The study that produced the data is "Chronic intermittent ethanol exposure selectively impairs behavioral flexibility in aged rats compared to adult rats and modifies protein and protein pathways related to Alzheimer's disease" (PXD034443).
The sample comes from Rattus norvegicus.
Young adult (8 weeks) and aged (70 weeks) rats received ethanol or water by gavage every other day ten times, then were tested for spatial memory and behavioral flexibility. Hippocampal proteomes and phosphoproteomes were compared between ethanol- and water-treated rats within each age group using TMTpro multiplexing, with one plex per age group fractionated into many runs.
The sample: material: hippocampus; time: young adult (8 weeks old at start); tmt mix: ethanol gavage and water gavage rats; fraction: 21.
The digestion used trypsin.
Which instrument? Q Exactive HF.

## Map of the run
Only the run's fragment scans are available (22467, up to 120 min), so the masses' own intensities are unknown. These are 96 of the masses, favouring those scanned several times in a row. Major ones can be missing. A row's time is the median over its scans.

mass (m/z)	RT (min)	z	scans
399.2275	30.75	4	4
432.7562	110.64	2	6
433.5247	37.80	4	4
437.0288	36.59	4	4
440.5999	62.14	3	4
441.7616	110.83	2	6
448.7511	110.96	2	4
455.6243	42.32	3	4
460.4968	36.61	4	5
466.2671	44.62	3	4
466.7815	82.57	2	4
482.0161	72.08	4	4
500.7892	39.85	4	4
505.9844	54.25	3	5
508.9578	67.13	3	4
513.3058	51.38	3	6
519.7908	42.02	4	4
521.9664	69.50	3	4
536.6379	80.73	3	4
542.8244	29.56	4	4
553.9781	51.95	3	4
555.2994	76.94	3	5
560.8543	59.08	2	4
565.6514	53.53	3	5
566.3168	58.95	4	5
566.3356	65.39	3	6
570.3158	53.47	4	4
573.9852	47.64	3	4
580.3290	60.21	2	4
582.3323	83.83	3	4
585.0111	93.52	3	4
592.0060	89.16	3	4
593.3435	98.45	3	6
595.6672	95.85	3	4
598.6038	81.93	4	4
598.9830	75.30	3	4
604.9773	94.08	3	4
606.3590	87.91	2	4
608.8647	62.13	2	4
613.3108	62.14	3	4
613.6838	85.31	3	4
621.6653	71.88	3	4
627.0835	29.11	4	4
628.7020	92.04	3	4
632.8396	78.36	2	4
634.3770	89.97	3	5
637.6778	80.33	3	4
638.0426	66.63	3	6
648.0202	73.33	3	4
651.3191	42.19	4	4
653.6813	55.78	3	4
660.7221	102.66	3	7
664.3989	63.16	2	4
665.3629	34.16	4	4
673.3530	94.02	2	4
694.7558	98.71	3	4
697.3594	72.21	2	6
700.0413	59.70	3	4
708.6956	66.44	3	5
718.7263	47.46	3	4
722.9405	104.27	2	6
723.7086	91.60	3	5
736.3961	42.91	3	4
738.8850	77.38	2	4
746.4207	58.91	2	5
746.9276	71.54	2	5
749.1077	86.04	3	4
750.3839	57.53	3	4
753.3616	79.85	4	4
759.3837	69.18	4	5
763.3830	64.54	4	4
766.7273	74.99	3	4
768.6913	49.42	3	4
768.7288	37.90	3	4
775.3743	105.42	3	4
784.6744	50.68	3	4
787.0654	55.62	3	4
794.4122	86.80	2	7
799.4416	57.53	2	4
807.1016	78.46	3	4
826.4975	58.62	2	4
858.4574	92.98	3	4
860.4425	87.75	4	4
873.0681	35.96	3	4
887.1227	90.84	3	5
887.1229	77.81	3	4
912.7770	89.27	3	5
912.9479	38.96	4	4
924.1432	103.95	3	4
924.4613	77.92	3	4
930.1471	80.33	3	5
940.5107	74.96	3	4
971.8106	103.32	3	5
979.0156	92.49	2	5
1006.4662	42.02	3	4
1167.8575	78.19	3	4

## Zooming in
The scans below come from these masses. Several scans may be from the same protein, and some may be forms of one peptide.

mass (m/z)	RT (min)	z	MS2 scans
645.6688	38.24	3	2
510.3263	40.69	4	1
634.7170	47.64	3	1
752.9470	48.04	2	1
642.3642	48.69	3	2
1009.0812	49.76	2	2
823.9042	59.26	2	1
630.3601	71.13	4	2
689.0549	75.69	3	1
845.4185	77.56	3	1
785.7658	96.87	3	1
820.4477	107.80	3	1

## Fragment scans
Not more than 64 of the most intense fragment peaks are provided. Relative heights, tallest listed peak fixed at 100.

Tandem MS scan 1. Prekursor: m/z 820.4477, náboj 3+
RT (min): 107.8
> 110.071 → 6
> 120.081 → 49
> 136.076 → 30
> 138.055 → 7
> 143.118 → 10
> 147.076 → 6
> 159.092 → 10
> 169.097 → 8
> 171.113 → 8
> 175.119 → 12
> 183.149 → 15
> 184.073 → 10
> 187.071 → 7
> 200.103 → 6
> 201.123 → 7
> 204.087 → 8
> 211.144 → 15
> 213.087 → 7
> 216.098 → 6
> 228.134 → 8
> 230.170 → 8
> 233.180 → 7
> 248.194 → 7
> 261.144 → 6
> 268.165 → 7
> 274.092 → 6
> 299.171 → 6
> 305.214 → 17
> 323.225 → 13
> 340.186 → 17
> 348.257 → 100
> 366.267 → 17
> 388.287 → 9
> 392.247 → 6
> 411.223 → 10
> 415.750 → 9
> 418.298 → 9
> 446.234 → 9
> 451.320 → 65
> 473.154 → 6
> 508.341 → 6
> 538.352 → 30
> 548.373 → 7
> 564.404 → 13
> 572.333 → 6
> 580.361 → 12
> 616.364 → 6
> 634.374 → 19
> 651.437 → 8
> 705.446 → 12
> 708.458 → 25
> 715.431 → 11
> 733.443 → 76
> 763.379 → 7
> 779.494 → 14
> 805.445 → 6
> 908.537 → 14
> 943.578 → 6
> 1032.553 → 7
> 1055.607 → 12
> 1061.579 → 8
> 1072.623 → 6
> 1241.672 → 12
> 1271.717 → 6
Best match: (tmtpro)-EVTVPLEAAGPLVSDMTAILE, good, 90%
Peak assignments:
| m/z | ion |
|---|---|
| 261.144 | y2 |
| 634.374 | b3 |
| 733.443 | b4 |
| 943.578 | b6 |
| 1072.623 | b7 |
| 1271.717 | b10 |
| 616.364 | b3-H2O |
| 715.431 | b4-H2O |
| 705.446 | a4 |
| 305.214 | cleaved tag |

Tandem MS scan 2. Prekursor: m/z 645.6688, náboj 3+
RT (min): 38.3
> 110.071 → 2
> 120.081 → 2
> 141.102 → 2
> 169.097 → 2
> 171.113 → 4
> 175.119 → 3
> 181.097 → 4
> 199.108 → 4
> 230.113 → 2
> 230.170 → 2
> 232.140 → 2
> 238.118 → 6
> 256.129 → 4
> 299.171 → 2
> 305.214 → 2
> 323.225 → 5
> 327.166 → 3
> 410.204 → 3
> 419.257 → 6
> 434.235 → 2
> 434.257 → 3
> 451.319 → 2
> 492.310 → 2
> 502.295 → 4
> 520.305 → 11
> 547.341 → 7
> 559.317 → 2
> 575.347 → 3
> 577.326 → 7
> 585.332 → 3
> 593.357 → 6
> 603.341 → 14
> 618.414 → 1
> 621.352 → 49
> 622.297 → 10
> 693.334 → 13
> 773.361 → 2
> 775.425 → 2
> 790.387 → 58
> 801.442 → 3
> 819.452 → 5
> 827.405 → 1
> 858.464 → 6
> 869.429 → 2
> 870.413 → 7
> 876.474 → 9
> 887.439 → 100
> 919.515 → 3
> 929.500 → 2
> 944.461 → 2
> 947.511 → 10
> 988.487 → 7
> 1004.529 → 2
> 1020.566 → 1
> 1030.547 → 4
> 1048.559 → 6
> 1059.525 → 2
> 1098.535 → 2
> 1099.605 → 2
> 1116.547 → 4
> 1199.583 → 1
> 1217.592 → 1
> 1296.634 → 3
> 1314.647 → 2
Best match: (tmtpro)-NTTPTGATPPAGMASTR, firm, 99%
Peak assignments:
| m/z | ion |
|---|---|
| 175.119 | y1 |
| 434.235 | y4 |
| 622.297 | y6 |
| 693.334 | y7 |
| 790.387 | y8 |
| 887.439 | y9 |
| 988.487 | y10 |
| 1059.525 | y11 |
| 1116.547 | y12 |
| 1217.592 | y13 |
| 1314.647 | y14 |
| 419.257 | b1 |
| 520.305 | b2 |
| 621.352 | b3 |
| 819.452 | b5 |
| 876.474 | b6 |
| 947.511 | b7 |
| 1048.559 | b8 |
| 773.361 | y8-NH3 |
| 869.429 | y9-H2O |
| 870.413 | y9-NH3 |
| 1098.535 | y12-H2O |
| 1199.583 | y13-H2O |
| 1296.634 | y14-H2O |
| 502.295 | b2-H2O |
| 603.341 | b3-H2O |
| 801.442 | b5-H2O |
| 858.464 | b6-H2O |
| 929.500 | b7-H2O |
| 1030.547 | b8-H2O |
| 492.310 | a2 |
| 593.357 | a3 |
| 919.515 | a7 |
| 1020.566 | a8 |
| 141.102 | internal-PA-CO |
| 169.097 | internal-PA |
| 171.113 | internal-TP-CO |
| 181.097 | internal-TP-H2O |
| 199.108 | internal-TP |
| 230.113 | internal-TGA |
| 238.118 | internal-PTG-H2O |
| 256.129 | internal-PTG |
| 327.166 | internal-PTGA |
| 305.214 | cleaved tag |

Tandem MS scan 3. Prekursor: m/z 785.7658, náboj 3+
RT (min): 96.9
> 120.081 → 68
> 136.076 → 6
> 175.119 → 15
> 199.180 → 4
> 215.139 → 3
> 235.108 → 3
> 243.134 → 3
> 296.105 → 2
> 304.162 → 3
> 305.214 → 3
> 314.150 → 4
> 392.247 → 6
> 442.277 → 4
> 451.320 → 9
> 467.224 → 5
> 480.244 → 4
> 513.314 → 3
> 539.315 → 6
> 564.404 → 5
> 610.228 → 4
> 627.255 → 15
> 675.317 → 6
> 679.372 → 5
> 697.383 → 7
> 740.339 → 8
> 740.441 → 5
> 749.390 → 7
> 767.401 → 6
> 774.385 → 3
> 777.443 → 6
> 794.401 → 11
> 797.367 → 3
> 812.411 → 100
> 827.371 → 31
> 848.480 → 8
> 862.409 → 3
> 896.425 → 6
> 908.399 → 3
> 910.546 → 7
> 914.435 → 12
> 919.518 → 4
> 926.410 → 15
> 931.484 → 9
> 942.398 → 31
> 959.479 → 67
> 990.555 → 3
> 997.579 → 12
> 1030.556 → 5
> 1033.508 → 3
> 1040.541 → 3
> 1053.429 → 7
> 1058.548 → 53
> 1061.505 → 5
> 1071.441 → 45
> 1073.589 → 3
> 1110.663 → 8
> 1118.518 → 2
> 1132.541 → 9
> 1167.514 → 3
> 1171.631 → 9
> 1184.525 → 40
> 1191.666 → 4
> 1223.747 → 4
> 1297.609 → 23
Best match: (tmtpro)-NFNSM(ox)FAIISGLNLAPVAR, firm, 99%
Peak assignments:
| m/z | ion |
|---|---|
| 175.119 | y1 |
| 442.277 | y4 |
| 513.314 | y5 |
| 740.441 | y7 |
| 910.546 | y9 |
| 997.579 | y10 |
| 1110.663 | y11 |
| 1223.747 | y12 |
| 767.401 | b4 |
| 914.435 | b5 |
| 1061.505 | b6 |
| 1132.541 | b7 |
| 749.390 | b4-H2O |
| 896.425 | b5-H2O |
| 1033.508 | a6 |
| 120.081 | Imm-F |
| 305.214 | cleaved tag |
Apparently also in the isolation window: (tmtpro)-SFGTDFVILEDSIC(cam)YER (3+), giving y2 304.162, y3 467.224, b2 539.315, y4 627.255, b4 697.383, y5 740.339, b5 812.411, y6 827.371, y7 942.398, b6 959.479, b7 1058.548, y8 1071.441, b8 1171.631, y9 1184.525, y10 1297.609

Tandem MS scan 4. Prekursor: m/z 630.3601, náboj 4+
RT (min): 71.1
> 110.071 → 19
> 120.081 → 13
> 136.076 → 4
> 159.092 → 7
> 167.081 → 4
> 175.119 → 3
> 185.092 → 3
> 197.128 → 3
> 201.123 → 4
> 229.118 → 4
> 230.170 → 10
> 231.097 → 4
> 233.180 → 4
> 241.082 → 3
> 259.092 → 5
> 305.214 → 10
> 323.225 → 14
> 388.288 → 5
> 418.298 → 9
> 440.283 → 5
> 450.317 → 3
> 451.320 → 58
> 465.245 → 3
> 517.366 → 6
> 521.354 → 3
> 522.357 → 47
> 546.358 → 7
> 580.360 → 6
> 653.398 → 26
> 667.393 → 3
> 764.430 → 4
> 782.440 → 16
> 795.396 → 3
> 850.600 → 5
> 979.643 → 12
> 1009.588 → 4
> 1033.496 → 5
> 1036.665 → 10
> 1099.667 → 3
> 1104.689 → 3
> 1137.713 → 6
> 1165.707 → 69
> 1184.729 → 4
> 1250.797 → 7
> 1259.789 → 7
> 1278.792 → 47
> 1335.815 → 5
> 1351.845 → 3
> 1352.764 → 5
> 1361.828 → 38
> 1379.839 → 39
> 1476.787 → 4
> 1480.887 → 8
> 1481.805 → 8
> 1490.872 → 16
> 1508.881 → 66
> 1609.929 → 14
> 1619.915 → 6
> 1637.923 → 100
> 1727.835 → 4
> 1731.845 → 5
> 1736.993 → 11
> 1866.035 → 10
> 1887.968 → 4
Best match: (tmtpro)-K(tmtpro)LEGELTEEVEMAK(tmtpro), good, 95%
Peak assignments:
| m/z | ion |
|---|---|
| 451.320 | y1 |
| 522.357 | y2 |
| 653.398 | y3 |
| 782.440 | y4 |
| 850.600 | b2 |
| 979.643 | b3 |
| 1036.665 | b4 |
| 1165.707 | b5 |
| 1278.792 | b6 |
| 1379.839 | b7 |
| 1508.881 | b8 |
| 1637.923 | b9 |
| 1736.993 | b10 |
| 1866.035 | b11 |
| 764.430 | y4-H2O |
| 1361.828 | b7-H2O |
| 1490.872 | b8-H2O |
| 1619.915 | b9-H2O |
| 1137.713 | a5 |
| 1250.797 | a6 |
| 1351.845 | a7 |
| 1480.887 | a8 |
| 1609.929 | a9 |
| 201.123 | internal-EV-CO |
| 229.118 | internal-EV |
| 231.097 | internal-TE |
| 241.082 | internal-EE-H2O |
| 259.092 | internal-EE |
| 305.214 | cleaved tag |

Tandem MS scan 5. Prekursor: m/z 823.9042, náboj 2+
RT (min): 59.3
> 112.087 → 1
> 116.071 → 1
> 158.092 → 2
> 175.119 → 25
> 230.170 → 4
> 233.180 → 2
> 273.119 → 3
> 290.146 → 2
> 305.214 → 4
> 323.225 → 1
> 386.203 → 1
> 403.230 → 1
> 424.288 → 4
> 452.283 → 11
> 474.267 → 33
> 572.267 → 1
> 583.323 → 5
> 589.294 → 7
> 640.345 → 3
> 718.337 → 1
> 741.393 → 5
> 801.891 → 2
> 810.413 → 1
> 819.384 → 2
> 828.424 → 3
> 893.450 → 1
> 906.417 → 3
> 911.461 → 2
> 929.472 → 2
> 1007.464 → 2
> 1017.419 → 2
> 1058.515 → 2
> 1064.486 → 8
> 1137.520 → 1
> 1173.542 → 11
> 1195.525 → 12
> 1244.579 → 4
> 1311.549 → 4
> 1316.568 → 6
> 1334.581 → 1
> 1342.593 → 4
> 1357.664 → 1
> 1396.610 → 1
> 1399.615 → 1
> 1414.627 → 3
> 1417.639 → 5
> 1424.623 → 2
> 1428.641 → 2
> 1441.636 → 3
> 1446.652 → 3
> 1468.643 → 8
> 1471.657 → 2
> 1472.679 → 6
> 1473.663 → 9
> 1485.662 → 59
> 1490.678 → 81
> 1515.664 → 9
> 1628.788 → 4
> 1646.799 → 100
Best match: (tmtpro)-FMGTSTEDALDR, firm, 99%
Peak assignments:
| m/z | ion |
|---|---|
| 175.119 | y1 |
| 290.146 | y2 |
| 403.230 | y3 |
| 474.267 | y4 |
| 589.294 | y5 |
| 718.337 | y6 |
| 819.384 | y7 |
| 906.417 | y8 |
| 1007.464 | y9 |
| 1064.486 | y10 |
| 1195.525 | y11 |
| 452.283 | b1 |
| 583.323 | b2 |
| 640.345 | b3 |
| 741.393 | b4 |
| 828.424 | b5 |
| 929.472 | b6 |
| 1058.515 | b7 |
| 1173.542 | b8 |
| 1244.579 | b9 |
| 1357.664 | b10 |
| 1472.679 | b11 |
| 158.092 | y1-NH3 |
| 273.119 | y2-NH3 |
| 386.203 | y3-NH3 |
| 572.267 | y5-NH3 |
| 810.413 | b5-H2O |
| 911.461 | b6-H2O |
| 424.288 | a1 |
| 1646.799 | precursor |
| 112.087 | Imm-R-NH3 |
| 305.214 | cleaved tag |

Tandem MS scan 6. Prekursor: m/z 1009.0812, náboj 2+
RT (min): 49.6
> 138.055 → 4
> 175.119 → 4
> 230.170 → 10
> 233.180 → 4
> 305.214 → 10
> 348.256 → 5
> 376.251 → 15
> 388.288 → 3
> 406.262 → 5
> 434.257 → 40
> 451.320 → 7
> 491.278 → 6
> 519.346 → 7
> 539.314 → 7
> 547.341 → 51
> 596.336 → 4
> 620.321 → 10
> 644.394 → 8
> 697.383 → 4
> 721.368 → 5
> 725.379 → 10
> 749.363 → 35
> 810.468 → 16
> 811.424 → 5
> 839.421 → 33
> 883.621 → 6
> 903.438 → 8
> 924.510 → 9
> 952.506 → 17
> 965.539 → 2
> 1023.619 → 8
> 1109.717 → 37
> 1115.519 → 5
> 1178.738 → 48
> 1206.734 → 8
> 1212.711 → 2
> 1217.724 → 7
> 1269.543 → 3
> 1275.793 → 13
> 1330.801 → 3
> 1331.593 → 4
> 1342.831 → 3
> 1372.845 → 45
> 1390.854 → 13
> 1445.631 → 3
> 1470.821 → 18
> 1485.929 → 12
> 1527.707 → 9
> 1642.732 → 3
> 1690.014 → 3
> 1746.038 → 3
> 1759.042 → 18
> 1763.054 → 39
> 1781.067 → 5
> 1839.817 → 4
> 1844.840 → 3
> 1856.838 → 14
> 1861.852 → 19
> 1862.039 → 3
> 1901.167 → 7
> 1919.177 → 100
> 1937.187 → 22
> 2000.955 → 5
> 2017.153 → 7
Best match: (tmtpro)-ELPPS(ph)PEK(tmtpro)K(tmtpro), firm, 99%
Peak assignments:
| m/z | ion |
|---|---|
| 451.320 | y1 |
| 883.621 | y2 |
| 1109.717 | y4 |
| 1470.821 | y7 |
| 434.257 | b1 |
| 547.341 | b2 |
| 644.394 | b3 |
| 1178.738 | y5-H3PO4 |
| 1275.793 | y6-H3PO4 |
| 1372.845 | y7-H3PO4 |
| 1485.929 | y8-H3PO4 |
| 810.468 | b5-H3PO4 |
| 406.262 | a1 |
| 519.346 | a2 |
| 2017.153 | precursor |
| 305.214 | cleaved tag |

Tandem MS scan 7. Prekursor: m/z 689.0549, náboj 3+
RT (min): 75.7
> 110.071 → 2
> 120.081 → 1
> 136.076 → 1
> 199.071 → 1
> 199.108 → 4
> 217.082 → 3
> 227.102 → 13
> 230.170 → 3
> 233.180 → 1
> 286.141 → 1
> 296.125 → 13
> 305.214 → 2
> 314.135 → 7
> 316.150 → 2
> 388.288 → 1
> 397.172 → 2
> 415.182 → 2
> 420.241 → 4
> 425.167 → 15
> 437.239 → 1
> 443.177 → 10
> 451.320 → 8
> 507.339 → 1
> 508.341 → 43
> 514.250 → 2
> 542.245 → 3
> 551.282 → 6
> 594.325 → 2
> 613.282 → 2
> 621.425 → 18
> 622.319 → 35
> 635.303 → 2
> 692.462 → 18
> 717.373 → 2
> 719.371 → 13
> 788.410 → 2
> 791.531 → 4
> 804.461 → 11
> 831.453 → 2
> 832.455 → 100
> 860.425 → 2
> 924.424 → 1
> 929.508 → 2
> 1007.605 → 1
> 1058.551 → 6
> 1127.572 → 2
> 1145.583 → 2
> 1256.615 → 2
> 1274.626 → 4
Best match: (tmtpro)-DMAPLPESEVALGK(tmtpro), firm, 99%
Peak assignments:
| m/z | ion |
|---|---|
| 451.320 | y1 |
| 508.341 | y2 |
| 621.425 | y3 |
| 692.462 | y4 |
| 791.531 | y5 |
| 1007.605 | y7 |
| 420.241 | b1 |
| 551.282 | b2 |
| 622.319 | b3 |
| 719.371 | b4 |
| 832.455 | b5 |
| 929.508 | b6 |
| 1058.551 | b7 |
| 1145.583 | b8 |
| 1274.626 | b9 |
| 1127.572 | b8-H2O |
| 1256.615 | b9-H2O |
| 594.325 | a3 |
| 804.461 | a5 |
| 199.071 | internal-ES-H2O |
| 199.108 | internal-PE-CO |
| 217.082 | internal-ES |
| 227.102 | internal-PE |
| 296.125 | internal-PES-H2O |
| 314.135 | internal-PES |
| 316.150 | internal-SEV |
| 437.239 | internal-PLPE |
| 443.177 | internal-PESE |
| 542.245 | internal-PESEV |
| 613.282 | internal-PESEVA |
| 305.214 | cleaved tag |

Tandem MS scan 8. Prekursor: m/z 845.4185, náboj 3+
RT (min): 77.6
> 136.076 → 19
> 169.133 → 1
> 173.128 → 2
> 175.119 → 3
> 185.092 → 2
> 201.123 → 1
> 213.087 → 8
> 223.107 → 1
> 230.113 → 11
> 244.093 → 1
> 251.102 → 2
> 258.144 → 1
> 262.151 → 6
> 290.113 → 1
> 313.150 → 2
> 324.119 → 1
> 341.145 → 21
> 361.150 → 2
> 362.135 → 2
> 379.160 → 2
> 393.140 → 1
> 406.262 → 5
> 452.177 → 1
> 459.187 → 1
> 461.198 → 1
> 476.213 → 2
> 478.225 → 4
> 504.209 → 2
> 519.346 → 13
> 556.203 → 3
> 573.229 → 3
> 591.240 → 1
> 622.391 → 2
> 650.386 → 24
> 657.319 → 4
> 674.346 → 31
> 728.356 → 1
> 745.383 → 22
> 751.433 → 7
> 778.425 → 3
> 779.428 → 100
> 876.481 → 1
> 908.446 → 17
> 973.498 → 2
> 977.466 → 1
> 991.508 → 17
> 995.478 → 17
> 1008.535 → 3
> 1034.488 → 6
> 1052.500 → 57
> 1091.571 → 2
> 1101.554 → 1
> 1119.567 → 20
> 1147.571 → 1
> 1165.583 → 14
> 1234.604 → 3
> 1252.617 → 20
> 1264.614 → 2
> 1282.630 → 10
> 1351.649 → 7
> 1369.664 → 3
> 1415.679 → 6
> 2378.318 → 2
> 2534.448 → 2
Best match: (tmtpro)-TLMEPDQYSLGSYAPVSESR, firm, 99%
Peak assignments:
| m/z | ion |
|---|---|
| 175.119 | y1 |
| 262.151 | y2 |
| 478.225 | y4 |
| 674.346 | y6 |
| 745.383 | y7 |
| 908.446 | y8 |
| 995.478 | y9 |
| 1052.500 | y10 |
| 1165.583 | y11 |
| 1252.617 | y12 |
| 1415.679 | y13 |
| 406.262 | b1 |
| 519.346 | b2 |
| 650.386 | b3 |
| 779.428 | b4 |
| 876.481 | b5 |
| 991.508 | b6 |
| 1119.567 | b7 |
| 1282.630 | b8 |
| 1369.664 | b9 |
| 461.198 | y4-NH3 |
| 657.319 | y6-NH3 |
| 728.356 | y7-NH3 |
| 977.466 | y9-H2O |
| 1034.488 | y10-H2O |
| 1147.571 | y11-H2O |
| 1234.604 | y12-H2O |
| 973.498 | b6-H2O |
| 1101.554 | b7-H2O |
| 1264.614 | b8-H2O |
| 1351.649 | b9-H2O |
| 622.391 | a3 |
| 751.433 | a4 |
| 1091.571 | a7 |
| 173.128 | internal-SL-CO |
| 185.092 | internal-PD-CO |
| 201.123 | internal-SL |
| 213.087 | internal-PD |
| 223.107 | internal-YS-CO |
| 244.093 | internal-DQ |
| 251.102 | internal-YS |
| 258.144 | internal-SLG |
| 341.145 | internal-PDQ |
| 361.150 | internal-QYS-H2O |
| 379.160 | internal-QYS |
| 504.209 | internal-PDQY |
| 591.240 | internal-PDQYS |
| 136.076 | Imm-Y |

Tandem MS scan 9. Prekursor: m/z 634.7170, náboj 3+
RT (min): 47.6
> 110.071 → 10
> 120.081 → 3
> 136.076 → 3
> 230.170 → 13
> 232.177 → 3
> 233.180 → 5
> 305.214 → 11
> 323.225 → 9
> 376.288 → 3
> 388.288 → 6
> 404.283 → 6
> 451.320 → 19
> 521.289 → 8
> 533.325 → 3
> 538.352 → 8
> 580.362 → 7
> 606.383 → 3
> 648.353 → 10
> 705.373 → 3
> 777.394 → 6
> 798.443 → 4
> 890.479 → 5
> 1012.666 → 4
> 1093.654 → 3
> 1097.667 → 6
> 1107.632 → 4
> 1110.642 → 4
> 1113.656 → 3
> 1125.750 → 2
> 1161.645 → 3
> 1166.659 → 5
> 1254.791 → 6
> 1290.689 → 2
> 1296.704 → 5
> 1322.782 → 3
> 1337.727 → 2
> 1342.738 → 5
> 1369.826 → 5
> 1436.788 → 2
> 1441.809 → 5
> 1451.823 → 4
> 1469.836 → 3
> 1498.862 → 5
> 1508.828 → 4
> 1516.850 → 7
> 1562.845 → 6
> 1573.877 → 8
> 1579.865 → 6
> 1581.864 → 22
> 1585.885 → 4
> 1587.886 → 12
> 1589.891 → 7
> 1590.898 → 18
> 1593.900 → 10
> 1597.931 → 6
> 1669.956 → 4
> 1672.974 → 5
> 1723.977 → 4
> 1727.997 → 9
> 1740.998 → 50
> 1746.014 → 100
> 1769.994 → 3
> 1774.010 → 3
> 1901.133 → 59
Best match: (tmtpro)-VEDELK(tmtpro)EK(tmtpro), firm, 99%
Peak assignments:
| m/z | ion |
|---|---|
| 451.320 | y1 |
| 580.362 | y2 |
| 1012.666 | y3 |
| 1125.750 | y4 |
| 1254.791 | y5 |
| 1369.826 | y6 |
| 1498.862 | y7 |
| 404.283 | b1 |
| 533.325 | b2 |
| 648.353 | b3 |
| 777.394 | b4 |
| 890.479 | b5 |
| 1322.782 | b6 |
| 1451.823 | b7 |
| 376.288 | a1 |
| 305.214 | cleaved tag |

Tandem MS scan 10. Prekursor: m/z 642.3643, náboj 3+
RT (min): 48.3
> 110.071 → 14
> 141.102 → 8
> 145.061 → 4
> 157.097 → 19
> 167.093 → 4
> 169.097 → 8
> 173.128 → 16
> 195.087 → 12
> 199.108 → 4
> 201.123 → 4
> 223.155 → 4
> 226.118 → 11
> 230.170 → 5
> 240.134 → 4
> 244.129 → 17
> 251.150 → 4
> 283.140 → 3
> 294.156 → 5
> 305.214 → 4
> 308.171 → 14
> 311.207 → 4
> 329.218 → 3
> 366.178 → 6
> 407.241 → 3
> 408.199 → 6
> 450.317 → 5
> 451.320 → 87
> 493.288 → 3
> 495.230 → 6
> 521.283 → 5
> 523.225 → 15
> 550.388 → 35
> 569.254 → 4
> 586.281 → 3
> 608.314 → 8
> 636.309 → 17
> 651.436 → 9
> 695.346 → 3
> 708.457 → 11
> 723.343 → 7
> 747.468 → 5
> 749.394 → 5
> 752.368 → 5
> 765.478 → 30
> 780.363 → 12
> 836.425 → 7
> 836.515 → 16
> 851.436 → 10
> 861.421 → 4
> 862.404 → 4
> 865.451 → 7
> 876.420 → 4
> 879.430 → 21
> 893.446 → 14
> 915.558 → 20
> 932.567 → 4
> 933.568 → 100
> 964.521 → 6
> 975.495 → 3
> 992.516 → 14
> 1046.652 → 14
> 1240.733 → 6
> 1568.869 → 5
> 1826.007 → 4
Best match: VGSLDNVGHLPAGGTVK(tmtpro), firm, 99%
Peak assignments:
| m/z | ion |
|---|---|
| 451.320 | y1 |
| 550.388 | y2 |
| 651.436 | y3 |
| 708.457 | y4 |
| 765.478 | y5 |
| 836.515 | y6 |
| 933.568 | y7 |
| 1046.652 | y8 |
| 1240.733 | y10 |
| 1568.869 | y13 |
| 1826.007 | y16 |
| 157.097 | b2 |
| 244.129 | b3 |
| 586.281 | b6 |
| 879.430 | b9 |
| 992.516 | b10 |
| 747.468 | y5-H2O |
| 915.558 | y7-H2O |
| 226.118 | b3-H2O |
| 569.254 | b6-NH3 |
| 861.421 | b9-H2O |
| 862.404 | b9-NH3 |
| 975.495 | b10-NH3 |
| 851.436 | a9 |
| 964.521 | a10 |
| 141.102 | internal-PA-CO |
| 145.061 | internal-GS |
| 167.093 | internal-GH-CO |
| 169.097 | internal-PA |
| 173.128 | internal-SL-CO |
| 195.087 | internal-GH |
| 201.123 | internal-SL |
| 223.155 | internal-HL-CO |
| 251.150 | internal-HL |
| 283.140 | internal-PAGG |
| 294.156 | internal-VGH |
| 308.171 | internal-GHL |
| 407.241 | internal-VGHL |
| 408.199 | internal-NVGH |
| 110.071 | Imm-H |
| 305.214 | cleaved tag |

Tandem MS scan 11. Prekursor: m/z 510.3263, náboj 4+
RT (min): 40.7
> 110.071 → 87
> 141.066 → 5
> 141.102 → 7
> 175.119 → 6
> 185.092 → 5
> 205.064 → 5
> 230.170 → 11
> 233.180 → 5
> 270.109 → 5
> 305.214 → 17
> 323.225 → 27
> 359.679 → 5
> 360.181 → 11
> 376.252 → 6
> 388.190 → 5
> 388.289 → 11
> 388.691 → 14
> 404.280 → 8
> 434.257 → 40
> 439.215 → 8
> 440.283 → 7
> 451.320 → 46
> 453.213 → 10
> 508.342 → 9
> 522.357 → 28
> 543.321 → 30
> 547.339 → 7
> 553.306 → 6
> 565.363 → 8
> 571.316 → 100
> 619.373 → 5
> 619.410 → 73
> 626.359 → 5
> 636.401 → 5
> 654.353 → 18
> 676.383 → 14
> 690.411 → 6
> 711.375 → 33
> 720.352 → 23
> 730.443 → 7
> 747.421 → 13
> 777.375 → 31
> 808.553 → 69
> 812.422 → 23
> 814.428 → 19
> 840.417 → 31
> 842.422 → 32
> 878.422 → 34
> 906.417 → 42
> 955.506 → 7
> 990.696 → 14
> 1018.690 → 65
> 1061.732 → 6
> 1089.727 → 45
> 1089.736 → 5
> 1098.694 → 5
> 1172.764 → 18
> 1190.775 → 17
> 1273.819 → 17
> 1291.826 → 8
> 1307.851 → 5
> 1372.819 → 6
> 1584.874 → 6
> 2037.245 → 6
Best match: (tmtpro)-AK(tmtpro)PLATTQPAK(tmtpro), firm, 99%
Peak assignments:
| m/z | ion |
|---|---|
| 451.320 | y1 |
| 522.357 | y2 |
| 619.410 | y3 |
| 376.252 | b1 |
| 808.553 | b2 |
| 1018.690 | b4 |
| 1089.727 | b5 |
| 1190.775 | b6 |
| 1291.826 | b7 |
| 730.443 | y4-NH3 |
| 1172.764 | b6-H2O |
| 1273.819 | b7-H2O |
| 990.696 | a4 |
| 1061.732 | a5 |
| 305.214 | cleaved tag |

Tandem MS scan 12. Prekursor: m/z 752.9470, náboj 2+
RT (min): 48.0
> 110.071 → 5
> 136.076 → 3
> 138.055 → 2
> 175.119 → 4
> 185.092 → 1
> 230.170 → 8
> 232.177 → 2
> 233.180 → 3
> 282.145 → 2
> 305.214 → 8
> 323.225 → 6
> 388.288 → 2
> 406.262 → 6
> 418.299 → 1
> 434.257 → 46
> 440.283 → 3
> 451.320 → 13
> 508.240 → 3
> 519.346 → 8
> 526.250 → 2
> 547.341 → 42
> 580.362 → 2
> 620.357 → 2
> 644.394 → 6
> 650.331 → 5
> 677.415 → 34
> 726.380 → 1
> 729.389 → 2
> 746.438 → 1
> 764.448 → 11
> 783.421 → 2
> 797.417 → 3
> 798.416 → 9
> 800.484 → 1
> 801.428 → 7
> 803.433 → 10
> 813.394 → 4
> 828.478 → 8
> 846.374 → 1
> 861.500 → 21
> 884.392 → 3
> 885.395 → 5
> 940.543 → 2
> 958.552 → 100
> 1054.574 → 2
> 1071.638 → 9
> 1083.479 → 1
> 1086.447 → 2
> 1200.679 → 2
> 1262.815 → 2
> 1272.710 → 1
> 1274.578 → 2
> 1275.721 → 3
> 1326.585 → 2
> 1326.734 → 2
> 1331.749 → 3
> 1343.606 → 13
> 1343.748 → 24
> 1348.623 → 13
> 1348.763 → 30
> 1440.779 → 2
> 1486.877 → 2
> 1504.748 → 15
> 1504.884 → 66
Against scan 6, this peptide measures about 512.27 Da lighter. The peaks in common include scan 6's b1, b2, b3 and y1. Shifted by that mass: scan 6's y7 to 958.552 (y6 here).
Best match: (tmtpro)-ELPPSPEK(tmtpro), firm, 99%
Peak assignments:
| m/z | ion |
|---|---|
| 451.320 | y1 |
| 580.362 | y2 |
| 677.415 | y3 |
| 764.448 | y4 |
| 861.500 | y5 |
| 958.552 | y6 |
| 1071.638 | y7 |
| 434.257 | b1 |
| 547.341 | b2 |
| 644.394 | b3 |
| 828.478 | b5 |
| 1054.574 | b7 |
| 746.438 | y4-H2O |
| 940.543 | y6-H2O |
| 406.262 | a1 |
| 519.346 | a2 |
| 800.484 | a5 |
| 1504.884 | precursor |
| 185.092 | internal-PS |
| 282.145 | internal-PPS |
| 508.240 | internal-PPSPE |
| 305.214 | cleaved tag |
Apparently also in the isolation window: (tmtpro)-ISDYVGTC(cam)ER (2+), giving y1 175.119, b3 620.357, b4 783.421, y7 884.392, y9 1086.447

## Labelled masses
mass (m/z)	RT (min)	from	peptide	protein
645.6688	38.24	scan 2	(tmtpro)-NTTPTGATPPAGMASTR	Map4
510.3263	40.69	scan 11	(tmtpro)-AK(tmtpro)PLATTQPAK(tmtpro)	Map4
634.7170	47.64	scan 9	(tmtpro)-VEDELK(tmtpro)EK(tmtpro)	Smc1a
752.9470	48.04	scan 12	(tmtpro)-ELPPSPEK(tmtpro)	Map4
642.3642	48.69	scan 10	VGSLDNVGHLPAGGTVK(tmtpro)	Map4
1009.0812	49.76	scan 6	(tmtpro)-ELPPS(ph)PEK(tmtpro)K(tmtpro)	Map4
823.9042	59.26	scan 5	(tmtpro)-FMGTSTEDALDR	Slc9a6
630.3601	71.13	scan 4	(tmtpro)-K(tmtpro)LEGELTEEVEMAK(tmtpro)	Smc1a
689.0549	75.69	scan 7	(tmtpro)-DMAPLPESEVALGK(tmtpro)	Map4
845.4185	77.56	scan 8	(tmtpro)-TLMEPDQYSLGSYAPVSESR	Rapgef2
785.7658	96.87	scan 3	(tmtpro)-NFNSM(ox)FAIISGLNLAPVAR	Rapgef2
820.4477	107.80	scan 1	(tmtpro)-EVTVPLEAAGPLVSDMTAILE	Map4

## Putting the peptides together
- Scans 1, 2, 6, 7, 10, 11 and 12: 7 peptides of Microtubule-associated protein 4 (Map4, Q5M7W5). These scans cover residues 434-454, 476-489, 664-683, 846-862 and 976-992 of its 1057 residues.
- Scans 3 and 8: 2 peptides of Rap guanine nucleotide exchange factor 2 (Rapgef2, F1M386). These scans cover residues 803-821 and 1192-1211 of its 1496 residues.
- Scans 4 and 9: 2 peptides of Structural maintenance of chromosomes protein 1A (Smc1a, Q9Z1M9). These scans cover residues 259-266 and 454-467 of its 1233 residues.